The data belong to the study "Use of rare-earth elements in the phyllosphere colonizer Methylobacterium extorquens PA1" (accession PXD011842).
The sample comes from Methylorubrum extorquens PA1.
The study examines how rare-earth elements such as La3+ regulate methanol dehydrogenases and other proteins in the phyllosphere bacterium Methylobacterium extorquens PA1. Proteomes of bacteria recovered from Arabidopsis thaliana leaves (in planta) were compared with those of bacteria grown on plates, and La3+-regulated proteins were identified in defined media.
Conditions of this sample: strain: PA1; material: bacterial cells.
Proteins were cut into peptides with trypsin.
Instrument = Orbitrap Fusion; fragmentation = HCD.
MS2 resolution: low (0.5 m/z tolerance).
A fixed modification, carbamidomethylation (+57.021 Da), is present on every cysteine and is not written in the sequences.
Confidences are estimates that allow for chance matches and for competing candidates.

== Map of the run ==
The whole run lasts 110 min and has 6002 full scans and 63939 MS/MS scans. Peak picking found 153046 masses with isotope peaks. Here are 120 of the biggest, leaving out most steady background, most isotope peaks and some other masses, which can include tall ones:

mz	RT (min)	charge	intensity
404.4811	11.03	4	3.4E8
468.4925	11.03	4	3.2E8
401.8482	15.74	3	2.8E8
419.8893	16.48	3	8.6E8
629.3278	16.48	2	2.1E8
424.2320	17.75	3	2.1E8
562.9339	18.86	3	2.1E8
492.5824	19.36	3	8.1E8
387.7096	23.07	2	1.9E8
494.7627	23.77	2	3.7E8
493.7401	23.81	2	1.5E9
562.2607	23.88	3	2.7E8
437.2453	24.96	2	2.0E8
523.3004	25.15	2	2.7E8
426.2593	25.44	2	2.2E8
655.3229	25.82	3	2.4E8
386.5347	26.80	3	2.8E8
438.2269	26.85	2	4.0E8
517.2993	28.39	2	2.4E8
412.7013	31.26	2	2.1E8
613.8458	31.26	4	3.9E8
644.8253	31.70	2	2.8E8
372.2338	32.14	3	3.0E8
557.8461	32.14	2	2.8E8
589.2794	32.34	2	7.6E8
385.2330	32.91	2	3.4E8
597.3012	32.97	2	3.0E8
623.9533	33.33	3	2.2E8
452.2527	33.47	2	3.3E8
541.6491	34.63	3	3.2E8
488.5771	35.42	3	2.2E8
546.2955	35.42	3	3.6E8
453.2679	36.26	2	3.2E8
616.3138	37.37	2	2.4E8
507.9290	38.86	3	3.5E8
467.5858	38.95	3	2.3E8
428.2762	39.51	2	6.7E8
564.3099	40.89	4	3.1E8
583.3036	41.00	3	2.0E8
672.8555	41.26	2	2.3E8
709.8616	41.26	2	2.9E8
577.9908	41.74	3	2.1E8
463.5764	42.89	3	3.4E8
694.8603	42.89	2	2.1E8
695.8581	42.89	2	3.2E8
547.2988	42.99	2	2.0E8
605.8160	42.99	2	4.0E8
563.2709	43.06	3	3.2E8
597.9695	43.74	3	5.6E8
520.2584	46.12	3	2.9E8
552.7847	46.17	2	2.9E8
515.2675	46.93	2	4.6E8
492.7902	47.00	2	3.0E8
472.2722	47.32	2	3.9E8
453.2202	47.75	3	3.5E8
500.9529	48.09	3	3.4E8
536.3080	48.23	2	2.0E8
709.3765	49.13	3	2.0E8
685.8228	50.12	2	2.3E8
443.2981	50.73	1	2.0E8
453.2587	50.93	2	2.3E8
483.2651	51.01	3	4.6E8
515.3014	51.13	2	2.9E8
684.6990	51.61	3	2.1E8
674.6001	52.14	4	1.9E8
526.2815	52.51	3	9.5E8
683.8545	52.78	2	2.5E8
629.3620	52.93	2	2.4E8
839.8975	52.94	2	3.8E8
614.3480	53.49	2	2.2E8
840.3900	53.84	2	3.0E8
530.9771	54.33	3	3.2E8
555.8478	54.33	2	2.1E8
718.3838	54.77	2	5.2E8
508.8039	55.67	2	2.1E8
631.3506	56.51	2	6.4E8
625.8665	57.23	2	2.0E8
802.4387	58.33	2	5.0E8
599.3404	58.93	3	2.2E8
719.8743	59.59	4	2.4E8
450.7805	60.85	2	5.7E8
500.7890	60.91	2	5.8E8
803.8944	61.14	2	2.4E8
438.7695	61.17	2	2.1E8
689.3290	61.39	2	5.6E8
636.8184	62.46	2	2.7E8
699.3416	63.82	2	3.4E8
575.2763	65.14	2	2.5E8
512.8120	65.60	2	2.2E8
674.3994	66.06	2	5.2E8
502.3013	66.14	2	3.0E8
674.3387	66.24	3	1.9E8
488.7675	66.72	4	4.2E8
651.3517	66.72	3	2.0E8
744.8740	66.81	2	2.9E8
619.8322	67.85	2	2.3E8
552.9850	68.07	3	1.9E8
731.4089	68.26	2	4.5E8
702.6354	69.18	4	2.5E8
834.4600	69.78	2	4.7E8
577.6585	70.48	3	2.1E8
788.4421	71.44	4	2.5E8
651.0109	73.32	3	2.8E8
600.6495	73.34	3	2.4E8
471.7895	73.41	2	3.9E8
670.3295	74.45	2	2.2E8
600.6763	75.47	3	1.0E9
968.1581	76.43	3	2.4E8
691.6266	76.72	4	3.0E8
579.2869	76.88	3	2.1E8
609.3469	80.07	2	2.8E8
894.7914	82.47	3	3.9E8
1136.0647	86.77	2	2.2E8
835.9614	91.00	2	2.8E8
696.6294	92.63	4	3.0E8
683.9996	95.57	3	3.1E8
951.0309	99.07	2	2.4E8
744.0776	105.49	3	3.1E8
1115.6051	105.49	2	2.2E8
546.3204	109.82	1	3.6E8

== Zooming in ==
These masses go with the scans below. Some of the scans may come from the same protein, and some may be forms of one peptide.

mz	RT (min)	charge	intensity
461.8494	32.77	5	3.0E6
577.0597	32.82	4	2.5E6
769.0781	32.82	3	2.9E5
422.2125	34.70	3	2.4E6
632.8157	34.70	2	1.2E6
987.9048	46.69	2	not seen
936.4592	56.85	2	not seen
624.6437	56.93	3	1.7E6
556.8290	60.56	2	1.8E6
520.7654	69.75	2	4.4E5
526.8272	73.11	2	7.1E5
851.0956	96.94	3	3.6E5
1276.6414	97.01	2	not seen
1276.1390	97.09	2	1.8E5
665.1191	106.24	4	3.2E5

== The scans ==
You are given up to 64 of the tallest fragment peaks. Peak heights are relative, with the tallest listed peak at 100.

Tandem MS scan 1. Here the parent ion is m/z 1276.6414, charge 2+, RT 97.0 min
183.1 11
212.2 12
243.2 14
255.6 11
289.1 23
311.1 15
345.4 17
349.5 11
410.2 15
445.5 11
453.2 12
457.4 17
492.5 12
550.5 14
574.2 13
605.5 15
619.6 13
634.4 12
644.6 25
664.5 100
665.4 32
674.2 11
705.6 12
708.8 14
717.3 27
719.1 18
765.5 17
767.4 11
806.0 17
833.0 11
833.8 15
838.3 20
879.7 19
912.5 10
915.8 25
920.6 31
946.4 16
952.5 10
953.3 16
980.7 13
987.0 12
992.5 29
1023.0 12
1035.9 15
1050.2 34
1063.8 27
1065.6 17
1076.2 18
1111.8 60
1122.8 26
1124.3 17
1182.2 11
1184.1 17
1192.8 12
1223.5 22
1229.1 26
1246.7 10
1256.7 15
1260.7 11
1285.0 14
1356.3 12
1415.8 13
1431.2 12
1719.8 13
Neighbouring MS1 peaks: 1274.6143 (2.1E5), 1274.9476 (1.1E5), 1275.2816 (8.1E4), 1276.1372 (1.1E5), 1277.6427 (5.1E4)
Marked peaks: 289.1 = y2; 605.5 = a6; 664.5 = y5; 665.4 = y5 iso1; 765.5 = y6; 833.8 = b8; 879.7 = y7; 992.5 = y8; 1063.8 = y9; 1122.8 = b10
Best hit: ILEGYGVTECGPVLALNTPMFNR picked at isotope +1
Assignment confidence: fairly high
From: Acyl-[ACP]--phospholipid O-acyltransferase (BK022_14135, A0A1S1P3B7, Methylorubrum extorquens)

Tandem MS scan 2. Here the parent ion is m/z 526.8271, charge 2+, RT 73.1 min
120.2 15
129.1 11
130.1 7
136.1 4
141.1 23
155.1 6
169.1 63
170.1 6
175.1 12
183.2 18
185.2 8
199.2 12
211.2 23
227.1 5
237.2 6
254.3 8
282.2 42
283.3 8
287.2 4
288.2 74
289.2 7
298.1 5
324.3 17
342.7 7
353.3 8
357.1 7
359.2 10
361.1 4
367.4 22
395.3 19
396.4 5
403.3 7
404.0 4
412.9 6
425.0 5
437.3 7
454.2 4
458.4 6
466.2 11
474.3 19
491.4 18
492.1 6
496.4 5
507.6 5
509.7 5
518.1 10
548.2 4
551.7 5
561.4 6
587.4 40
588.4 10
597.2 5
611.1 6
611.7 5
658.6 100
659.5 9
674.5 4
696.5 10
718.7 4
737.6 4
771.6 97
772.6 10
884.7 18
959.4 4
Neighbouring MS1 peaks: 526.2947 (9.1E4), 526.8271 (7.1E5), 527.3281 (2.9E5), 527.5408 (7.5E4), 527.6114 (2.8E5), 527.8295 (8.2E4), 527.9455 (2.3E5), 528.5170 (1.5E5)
Marked peaks: 141.1 = a2; 169.1 = b2; 175.1 = y1; 254.3 = a3; 282.2 = b3; 288.2 = y2; 367.4 = a4; 395.3 = b4; 396.4 = b4 iso1; 403.3 = y3; 466.2 = b5; 474.3 = y4; 491.4 = y9^2; 518.1 = precursor-18^2; 561.4 = b6-18; 587.4 = y5; 588.4 = y5 iso1; 658.6 = y6; 659.5 = y6 iso1; 771.6 = y7; 772.6 = y7 iso1; 884.7 = y8
Best hit: APIIALADLR
Assignment confidence: high
From: Two-component response regulator (TK0001_5703, A0A2N9AY72, Methylorubrum extorquens)

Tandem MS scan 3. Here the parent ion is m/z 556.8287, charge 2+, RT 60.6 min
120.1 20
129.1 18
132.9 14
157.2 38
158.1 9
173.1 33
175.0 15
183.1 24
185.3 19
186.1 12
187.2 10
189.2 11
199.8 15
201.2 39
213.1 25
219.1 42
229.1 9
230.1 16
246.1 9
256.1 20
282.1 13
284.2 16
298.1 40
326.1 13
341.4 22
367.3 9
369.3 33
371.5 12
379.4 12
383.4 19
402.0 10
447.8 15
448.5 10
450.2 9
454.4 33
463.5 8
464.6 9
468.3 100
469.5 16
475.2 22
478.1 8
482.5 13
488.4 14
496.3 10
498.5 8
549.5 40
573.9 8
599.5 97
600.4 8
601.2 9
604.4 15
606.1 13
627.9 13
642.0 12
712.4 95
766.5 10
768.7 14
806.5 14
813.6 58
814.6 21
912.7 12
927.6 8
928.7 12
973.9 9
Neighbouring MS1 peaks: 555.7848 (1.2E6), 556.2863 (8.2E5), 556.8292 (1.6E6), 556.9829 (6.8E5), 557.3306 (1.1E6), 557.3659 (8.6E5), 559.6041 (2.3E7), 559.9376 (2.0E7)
Marked peaks: 157.2 = y1-18; 173.1 = a2; 183.1 = b2-18; 201.2 = b2; 282.1 = b3-18; 371.5 = y3; 383.4 = b4-18; 468.3 = y4; 599.5 = y5; 600.4 = y5 iso1; 712.4 = y6; 813.6 = y7; 814.6 = y7 iso1; 912.7 = y8
Best hit: VTVTIMPPVR
Assignment confidence: high
From: Acyl-[ACP]--phospholipid O-acyltransferase (BK022_14135, A0A1S1P3B7, Methylorubrum extorquens)

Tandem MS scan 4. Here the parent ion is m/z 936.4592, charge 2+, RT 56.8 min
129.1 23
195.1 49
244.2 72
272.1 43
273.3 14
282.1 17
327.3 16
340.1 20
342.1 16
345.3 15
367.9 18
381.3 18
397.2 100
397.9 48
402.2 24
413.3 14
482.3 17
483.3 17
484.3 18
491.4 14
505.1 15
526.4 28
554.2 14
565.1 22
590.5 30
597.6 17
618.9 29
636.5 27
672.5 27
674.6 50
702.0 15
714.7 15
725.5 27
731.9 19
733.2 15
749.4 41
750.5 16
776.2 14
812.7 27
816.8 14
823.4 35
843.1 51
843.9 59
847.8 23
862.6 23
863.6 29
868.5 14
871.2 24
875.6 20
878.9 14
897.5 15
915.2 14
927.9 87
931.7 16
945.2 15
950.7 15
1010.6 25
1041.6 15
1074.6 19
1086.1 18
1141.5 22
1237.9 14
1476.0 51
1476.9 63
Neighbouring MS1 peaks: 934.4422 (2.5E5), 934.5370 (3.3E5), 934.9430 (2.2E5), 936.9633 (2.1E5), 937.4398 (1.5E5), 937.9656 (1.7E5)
Marked peaks: 129.1 = y1-18; 195.1 = b2; 244.2 = y2; 282.1 = b3; 327.3 = y3-18; 345.3 = y3; 397.2 = b4; 402.2 = y4; 565.1 = b6; 618.9 = y12^2 or b13-18^2; 636.5 = b7; 749.4 = b8; 750.5 = b8 iso1; 862.6 = b9; 863.6 = y9; 927.9 = precursor-18^2; 1010.6 = y10; 1476.0 = y15
Best hit: HGSDPAAILFTSGSEGTPK
Assignment confidence: high
From: Acyl-[ACP]--phospholipid O-acyltransferase (BK022_14135, A0A1S1P3B7, Methylorubrum extorquens)

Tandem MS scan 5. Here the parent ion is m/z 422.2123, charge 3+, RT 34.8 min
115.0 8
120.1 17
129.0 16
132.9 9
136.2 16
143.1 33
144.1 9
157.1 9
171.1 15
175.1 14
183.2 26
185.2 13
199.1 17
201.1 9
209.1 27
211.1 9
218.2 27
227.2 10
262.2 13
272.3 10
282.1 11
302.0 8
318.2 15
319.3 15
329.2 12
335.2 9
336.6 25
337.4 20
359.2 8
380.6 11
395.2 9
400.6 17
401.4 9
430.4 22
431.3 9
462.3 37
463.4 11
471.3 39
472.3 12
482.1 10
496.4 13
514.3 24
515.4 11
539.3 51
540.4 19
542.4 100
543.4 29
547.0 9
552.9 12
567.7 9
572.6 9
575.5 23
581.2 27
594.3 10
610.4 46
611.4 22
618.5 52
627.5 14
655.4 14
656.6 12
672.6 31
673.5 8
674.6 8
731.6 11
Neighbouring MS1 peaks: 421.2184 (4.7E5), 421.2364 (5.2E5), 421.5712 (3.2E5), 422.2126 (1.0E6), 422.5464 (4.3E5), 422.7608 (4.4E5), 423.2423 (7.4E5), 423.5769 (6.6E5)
Marked peaks: 175.1 = y1; 318.2 = y2-17; 329.2 = b3; 335.2 = y2; 471.3 = b5; 472.3 = b5 iso1; 539.3 = y4; 540.4 = y4 iso1; 542.4 = b6; 543.4 = b6 iso1; 610.4 = y5; 611.4 = y5 iso1; 655.4 = b7
Best hit: RGDAAAIAGFCR
Assignment confidence: high
From: Lipoprotein (KEC54_03275, A0AAX3WGZ6, Methylorubrum extorquens)

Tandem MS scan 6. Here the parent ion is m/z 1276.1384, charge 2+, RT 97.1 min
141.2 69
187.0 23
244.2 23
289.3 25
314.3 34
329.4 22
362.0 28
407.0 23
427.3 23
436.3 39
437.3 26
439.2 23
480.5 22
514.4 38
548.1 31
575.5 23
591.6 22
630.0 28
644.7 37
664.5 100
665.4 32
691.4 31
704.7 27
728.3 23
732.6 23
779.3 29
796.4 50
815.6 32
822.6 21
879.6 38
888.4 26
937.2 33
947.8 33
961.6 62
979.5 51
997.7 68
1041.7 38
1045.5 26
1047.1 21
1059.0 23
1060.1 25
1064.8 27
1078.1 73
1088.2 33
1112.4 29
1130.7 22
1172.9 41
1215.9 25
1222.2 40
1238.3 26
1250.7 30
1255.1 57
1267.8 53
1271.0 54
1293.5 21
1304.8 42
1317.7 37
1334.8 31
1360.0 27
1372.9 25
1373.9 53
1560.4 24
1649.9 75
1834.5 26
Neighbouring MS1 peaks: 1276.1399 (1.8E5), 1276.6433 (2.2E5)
Marked peaks: 289.3 = y2; 436.3 = y3; 664.5 = y5; 665.4 = y5 iso1; 704.7 = a7; 732.6 = b7; 815.6 = b8-18; 879.6 = y7; 1372.9 = y12
Best hit: ILEGYGVTECGPVLALNTPMFNR
Assignment confidence: fairly high
From: Acyl-[ACP]--phospholipid O-acyltransferase (BK022_14135, A0A1S1P3B7, Methylorubrum extorquens)

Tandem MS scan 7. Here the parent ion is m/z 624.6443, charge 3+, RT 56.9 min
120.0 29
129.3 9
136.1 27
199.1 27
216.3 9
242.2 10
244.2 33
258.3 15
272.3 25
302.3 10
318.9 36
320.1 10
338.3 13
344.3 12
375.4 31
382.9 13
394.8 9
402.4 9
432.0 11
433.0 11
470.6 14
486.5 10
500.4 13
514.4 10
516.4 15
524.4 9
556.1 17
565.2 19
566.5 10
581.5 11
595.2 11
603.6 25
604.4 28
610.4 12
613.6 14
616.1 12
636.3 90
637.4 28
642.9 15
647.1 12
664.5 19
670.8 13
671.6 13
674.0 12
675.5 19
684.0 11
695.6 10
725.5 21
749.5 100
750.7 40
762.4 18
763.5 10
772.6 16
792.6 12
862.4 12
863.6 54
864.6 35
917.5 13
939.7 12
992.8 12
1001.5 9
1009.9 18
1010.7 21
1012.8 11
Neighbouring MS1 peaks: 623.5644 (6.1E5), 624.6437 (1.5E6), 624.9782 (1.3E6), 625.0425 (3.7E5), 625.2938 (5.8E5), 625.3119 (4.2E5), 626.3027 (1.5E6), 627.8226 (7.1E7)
Same neutral mass as scan 4, in a different charge state and at about the same time. Recurring here: that scan's b6, b7, b8, b9, y2, y4 and y10.
Marked peaks: 120.0 = immonium F; 244.2 = y2; 318.9 = b7^2; 375.4 = b8^2; 402.4 = y4; 432.0 = b9^2; 514.4 = y5-17; 556.1 = b11^2; 565.2 = b6; 636.3 = b7; 637.4 = b7 iso1; 671.6 = b14^2; 675.5 = y7; 749.5 = b8; 750.7 = b8 iso1; 762.4 = y8; 763.5 = y8 iso1; 862.4 = b9; 863.6 = b18^2 or y9; 1010.7 = y10
Best hit: HGSDPAAILFTSGSEGTPK
Assignment confidence: high
From: Acyl-[ACP]--phospholipid O-acyltransferase (BK022_14135, A0A1S1P3B7, Methylorubrum extorquens)

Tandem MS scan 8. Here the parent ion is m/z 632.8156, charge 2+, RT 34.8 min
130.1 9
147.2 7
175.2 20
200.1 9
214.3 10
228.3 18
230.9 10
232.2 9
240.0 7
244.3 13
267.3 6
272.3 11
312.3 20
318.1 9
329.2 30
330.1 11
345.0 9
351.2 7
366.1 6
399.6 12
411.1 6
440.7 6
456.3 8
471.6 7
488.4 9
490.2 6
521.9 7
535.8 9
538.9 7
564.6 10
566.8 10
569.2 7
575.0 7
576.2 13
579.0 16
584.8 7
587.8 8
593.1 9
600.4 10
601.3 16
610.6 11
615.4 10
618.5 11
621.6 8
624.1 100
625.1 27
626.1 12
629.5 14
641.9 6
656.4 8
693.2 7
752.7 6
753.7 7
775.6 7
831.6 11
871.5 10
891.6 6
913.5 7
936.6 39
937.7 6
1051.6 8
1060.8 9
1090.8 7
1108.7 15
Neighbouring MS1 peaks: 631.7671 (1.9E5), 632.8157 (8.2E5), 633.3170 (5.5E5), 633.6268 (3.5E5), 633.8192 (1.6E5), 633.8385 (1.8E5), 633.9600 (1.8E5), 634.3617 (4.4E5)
The same neutral mass as scan 5, at another charge and at about the same time. Recurring here: scan 5's b3, b5, y1 and y5.
Marked peaks: 175.2 = y1; 214.3 = b2; 312.3 = b3-17; 329.2 = b3; 471.6 = b5; 610.6 = y5; 624.1 = precursor-18^2; 913.5 = b10-17; 936.6 = y9; 937.7 = y9 iso1; 1051.6 = y10; 1108.7 = y11
Best hit: RGDAAAIAGFCR
Assignment confidence: high
From: Lipoprotein (KEC54_03275, A0AAX3WGZ6, Methylorubrum extorquens)

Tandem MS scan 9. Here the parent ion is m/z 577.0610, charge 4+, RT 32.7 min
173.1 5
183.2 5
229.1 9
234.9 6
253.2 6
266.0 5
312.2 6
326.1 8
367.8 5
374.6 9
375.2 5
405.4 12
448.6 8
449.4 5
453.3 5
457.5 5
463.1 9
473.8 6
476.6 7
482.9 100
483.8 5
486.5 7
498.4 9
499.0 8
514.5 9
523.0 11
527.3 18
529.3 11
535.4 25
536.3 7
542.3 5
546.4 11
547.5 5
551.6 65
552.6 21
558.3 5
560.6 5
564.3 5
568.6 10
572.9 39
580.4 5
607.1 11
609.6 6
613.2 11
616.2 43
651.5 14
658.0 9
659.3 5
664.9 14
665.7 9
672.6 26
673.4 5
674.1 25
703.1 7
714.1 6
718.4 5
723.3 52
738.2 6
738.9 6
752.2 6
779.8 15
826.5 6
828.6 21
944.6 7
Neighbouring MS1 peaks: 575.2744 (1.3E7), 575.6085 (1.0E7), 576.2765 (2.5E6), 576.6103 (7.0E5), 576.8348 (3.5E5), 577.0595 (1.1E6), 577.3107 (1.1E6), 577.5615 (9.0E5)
Marked peaks: 173.1 = a2; 326.1 = b6^2; 374.6 = b7^2; 482.9 = y8^2; 529.3 = b10-18^2; 542.3 = y4; 551.6 = y9^2; 572.9 = precursor-18^4; 580.4 = b5; 616.2 = y10^2; 651.5 = b6; 672.6 = y11^2; 723.3 = y12^2; 779.8 = y13^2
Best hit: SLNHQAPLTIEHPPVERNPR
Assignment confidence: fairly high
From: Lipoprotein (KEC54_03275, A0AAX3WGZ6, Methylorubrum extorquens)

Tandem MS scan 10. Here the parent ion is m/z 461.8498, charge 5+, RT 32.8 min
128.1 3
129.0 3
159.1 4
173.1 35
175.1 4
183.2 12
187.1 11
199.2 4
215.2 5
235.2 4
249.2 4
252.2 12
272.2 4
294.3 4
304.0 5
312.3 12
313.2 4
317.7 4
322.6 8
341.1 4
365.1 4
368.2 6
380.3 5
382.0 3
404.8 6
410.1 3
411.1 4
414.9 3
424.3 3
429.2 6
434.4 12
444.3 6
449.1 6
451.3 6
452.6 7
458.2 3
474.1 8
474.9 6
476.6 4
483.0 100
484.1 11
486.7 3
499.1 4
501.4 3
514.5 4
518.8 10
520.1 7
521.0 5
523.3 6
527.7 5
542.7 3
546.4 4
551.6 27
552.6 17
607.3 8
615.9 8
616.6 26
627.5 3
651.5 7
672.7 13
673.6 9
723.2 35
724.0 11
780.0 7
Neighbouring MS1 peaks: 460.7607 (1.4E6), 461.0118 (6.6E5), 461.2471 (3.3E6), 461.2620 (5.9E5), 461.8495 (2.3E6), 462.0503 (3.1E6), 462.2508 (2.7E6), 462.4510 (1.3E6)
The same neutral mass as scan 9, at another charge and at about the same time. Recurring here: scan 9's y8^2, y9^2, y10^2, y11^2 and y12^2.
Marked peaks: 173.1 = a2; 175.1 = y1; 183.2 = b2-18; 272.2 = y2; 434.4 = y7^2; 483.0 = y8^2; 551.6 = y9^2; 615.9 = y10^2; 672.7 = y11^2; 723.2 = y12^2
Best hit: SLNHQAPLTIEHPPVERNPR
Assignment confidence: high
From: Lipoprotein (KEC54_03275, A0AAX3WGZ6, Methylorubrum extorquens)

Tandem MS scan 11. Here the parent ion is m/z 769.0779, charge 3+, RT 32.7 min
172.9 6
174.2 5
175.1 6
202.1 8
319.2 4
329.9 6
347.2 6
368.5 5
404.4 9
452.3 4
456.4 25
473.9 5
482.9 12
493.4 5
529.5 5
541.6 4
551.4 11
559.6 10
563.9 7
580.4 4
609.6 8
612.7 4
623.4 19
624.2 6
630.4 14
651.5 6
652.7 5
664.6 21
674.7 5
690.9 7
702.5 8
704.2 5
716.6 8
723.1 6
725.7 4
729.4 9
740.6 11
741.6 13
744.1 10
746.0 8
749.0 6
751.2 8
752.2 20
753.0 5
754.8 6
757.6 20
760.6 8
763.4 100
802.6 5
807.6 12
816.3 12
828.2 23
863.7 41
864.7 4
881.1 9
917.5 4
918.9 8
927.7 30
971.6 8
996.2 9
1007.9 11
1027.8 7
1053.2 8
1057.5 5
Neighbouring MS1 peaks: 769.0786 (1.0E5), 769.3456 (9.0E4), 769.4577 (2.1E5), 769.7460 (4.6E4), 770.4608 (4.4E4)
Same neutral mass as scan 10, at another charge and at about the same time. The peaks in common include scan 10's y1, y8^2, y9^2 and y12^2.
Marked peaks: 175.1 = y1; 452.3 = b4; 482.9 = y8^2; 551.4 = y9^2; 580.4 = b5; 623.4 = a6; 664.6 = y17^3; 723.1 = y12^2; 763.4 = precursor-18^3; 828.2 = y14^2; 863.7 = y15^2; 927.7 = y16^2; 996.2 = y17^2; 1053.2 = y18^2
Best hit: SLNHQAPLTIEHPPVERNPR
Assignment confidence: fairly high
From: Lipoprotein (KEC54_03275, A0AAX3WGZ6, Methylorubrum extorquens)

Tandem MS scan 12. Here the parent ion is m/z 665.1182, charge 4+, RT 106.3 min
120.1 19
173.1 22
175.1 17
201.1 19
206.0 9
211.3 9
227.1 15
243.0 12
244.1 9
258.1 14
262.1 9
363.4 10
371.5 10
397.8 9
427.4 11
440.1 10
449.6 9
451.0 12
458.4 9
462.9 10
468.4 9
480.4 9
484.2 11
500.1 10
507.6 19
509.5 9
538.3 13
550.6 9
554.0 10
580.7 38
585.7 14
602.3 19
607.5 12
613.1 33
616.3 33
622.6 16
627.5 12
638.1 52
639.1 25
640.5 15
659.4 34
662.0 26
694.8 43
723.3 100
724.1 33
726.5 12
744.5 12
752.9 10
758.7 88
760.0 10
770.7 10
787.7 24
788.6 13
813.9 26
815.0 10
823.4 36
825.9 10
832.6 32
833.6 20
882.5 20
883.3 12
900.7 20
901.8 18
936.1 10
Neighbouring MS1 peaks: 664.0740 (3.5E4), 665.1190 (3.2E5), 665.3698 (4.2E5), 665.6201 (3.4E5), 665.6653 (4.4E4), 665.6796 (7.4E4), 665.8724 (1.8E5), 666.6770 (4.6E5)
Marked peaks: 173.1 = a2; 175.1 = y1; 201.1 = b2; 458.4 = b4; 580.7 = y10^2; 607.5 = y5; 638.1 = y11^2; 640.5 = b6-18; 694.8 = y12^2; 723.3 = y13^2; 758.7 = y14^2; 823.4 = y15^2; 832.6 = y7; 833.6 = y7 iso1; 882.5 = b8-18; 900.7 = b8; 936.1 = y17^2
Best hit: SLEQTVELLEAGIDDVLPKPVHVR
Assignment confidence: high
From: Two-component response regulator (TK0001_5703, A0A2N9AY72, Methylorubrum extorquens)

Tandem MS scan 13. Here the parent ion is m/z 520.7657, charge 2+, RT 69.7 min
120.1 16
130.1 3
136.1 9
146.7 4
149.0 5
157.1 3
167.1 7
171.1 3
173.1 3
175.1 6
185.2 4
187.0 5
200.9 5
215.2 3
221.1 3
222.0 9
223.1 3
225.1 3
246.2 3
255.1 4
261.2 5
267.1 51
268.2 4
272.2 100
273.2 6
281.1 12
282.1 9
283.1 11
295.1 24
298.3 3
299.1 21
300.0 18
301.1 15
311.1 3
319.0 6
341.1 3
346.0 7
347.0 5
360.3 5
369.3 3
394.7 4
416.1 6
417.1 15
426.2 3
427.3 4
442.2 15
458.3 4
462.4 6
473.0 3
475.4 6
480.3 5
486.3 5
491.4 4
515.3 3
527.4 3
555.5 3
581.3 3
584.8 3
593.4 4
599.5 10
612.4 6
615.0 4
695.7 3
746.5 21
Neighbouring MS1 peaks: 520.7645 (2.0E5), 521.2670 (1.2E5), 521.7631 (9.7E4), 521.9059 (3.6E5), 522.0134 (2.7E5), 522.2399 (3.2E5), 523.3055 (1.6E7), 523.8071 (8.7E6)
Marked peaks: 120.1 = immonium F; 136.1 = immonium Y; 157.1 = y1-18; 175.1 = y1; 267.1 = a2; 272.2 = y2; 295.1 = b2; 442.2 = b3; 486.3 = y4; 581.3 = y5-18; 599.5 = y5; 746.5 = y6
Best hit: MYFLVDPR
Assignment confidence: high
From: Two-component response regulator (TK0001_5703, A0A2N9AY72, Methylorubrum extorquens)

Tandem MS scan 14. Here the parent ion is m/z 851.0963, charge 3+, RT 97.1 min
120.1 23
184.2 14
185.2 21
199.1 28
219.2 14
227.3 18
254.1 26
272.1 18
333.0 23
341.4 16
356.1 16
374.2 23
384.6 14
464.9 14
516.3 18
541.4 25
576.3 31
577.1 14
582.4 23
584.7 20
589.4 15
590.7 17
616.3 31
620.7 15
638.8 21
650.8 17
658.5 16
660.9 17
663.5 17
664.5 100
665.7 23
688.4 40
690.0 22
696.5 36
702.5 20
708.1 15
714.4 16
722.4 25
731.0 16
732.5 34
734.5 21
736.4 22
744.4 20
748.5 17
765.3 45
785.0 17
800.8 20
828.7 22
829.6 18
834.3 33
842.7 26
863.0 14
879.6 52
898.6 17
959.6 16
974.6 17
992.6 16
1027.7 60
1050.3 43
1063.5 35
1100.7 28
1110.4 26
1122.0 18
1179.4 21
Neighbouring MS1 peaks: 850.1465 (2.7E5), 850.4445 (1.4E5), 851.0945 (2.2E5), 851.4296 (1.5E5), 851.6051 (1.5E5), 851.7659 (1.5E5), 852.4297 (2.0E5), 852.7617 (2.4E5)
The same neutral mass as scan 6, at another charge and at about the same time. The peaks in common include scan 6's b7, y5 and y7.
Marked peaks: 120.1 = immonium F; 227.3 = b2; 272.1 = y2-17; 333.0 = y5^2; 356.1 = b3; 576.3 = b5; 577.1 = b5 iso1; 638.8 = b12^2 or y11^2; 664.5 = y5; 688.4 = b13^2; 714.4 = b7-18; 732.5 = b7; 765.3 = y6; 879.6 = y7; 992.6 = y8; 1063.5 = y9; 1179.4 = b11
Best hit: ILEGYGVTECGPVLALNTPMFNR
Assignment confidence: high
From: Acyl-[ACP]--phospholipid O-acyltransferase (BK022_14135, A0A1S1P3B7, Methylorubrum extorquens)

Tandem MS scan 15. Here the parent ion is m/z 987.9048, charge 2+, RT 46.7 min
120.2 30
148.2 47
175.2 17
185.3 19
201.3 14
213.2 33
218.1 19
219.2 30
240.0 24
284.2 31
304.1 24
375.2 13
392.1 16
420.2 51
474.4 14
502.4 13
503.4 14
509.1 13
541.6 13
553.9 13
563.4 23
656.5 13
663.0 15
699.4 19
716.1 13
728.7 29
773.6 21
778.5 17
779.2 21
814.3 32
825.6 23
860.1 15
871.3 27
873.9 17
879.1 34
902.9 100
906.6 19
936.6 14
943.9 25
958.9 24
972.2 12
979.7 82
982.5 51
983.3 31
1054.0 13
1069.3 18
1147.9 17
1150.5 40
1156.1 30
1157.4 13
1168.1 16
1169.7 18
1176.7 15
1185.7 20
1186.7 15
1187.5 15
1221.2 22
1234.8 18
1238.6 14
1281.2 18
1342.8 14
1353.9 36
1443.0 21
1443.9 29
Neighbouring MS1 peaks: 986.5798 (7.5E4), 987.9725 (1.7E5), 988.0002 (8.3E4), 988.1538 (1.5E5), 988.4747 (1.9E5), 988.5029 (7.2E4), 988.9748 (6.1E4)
Marked peaks: none
Best hit: no peptide assigned

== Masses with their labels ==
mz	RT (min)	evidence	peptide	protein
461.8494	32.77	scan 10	SLNHQAPLTIEHPPVERNPR	Lipoprotein (A0AAX3WGZ6)
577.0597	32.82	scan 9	SLNHQAPLTIEHPPVERNPR	Lipoprotein (A0AAX3WGZ6)
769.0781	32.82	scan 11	SLNHQAPLTIEHPPVERNPR	Lipoprotein (A0AAX3WGZ6)
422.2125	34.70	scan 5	RGDAAAIAGFCR	Lipoprotein (A0AAX3WGZ6)
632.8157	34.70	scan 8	RGDAAAIAGFCR	Lipoprotein (A0AAX3WGZ6)
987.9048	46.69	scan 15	no label	-
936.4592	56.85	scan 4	HGSDPAAILFTSGSEGTPK	Acyl-[ACP]--phospholipid O-acyltransferase (A0A1S1P3B7)
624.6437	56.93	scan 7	HGSDPAAILFTSGSEGTPK	Acyl-[ACP]--phospholipid O-acyltransferase (A0A1S1P3B7)
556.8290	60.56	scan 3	VTVTIMPPVR	Acyl-[ACP]--phospholipid O-acyltransferase (A0A1S1P3B7)
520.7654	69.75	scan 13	MYFLVDPR	Two-component response regulator (A0A2N9AY72)
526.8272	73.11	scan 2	APIIALADLR	Two-component response regulator (A0A2N9AY72)
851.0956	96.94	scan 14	ILEGYGVTECGPVLALNTPMFNR	Acyl-[ACP]--phospholipid O-acyltransferase (A0A1S1P3B7)
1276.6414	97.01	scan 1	ILEGYGVTECGPVLALNTPMFNR picked at isotope +1	Acyl-[ACP]--phospholipid O-acyltransferase (A0A1S1P3B7)
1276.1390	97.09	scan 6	ILEGYGVTECGPVLALNTPMFNR	Acyl-[ACP]--phospholipid O-acyltransferase (A0A1S1P3B7)
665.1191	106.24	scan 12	SLEQTVELLEAGIDDVLPKPVHVR	Two-component response regulator (A0A2N9AY72)

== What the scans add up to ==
- Scans 1, 3, 4, 6, 7 and 14: 3 peptides of Acyl-[ACP]--phospholipid O-acyltransferase (BK022_14135, A0A1S1P3B7, Methylorubrum extorquens). These scans cover residues 586-595, 789-807 and 933-955 of its 996 residues.
- Scans 2, 12 and 13: 3 peptides of Two-component response regulator (TK0001_5703, A0A2N9AY72, Methylorubrum extorquens). These scans cover residues 42-49 and 114-147 of its 274 residues.
- Scans 5, 8, 9, 10 and 11: 2 peptides of Lipoprotein (KEC54_03275, A0AAX3WGZ6, Methylorubrum extorquens). These scans cover residues 47-66 and 70-81 of its 139 residues.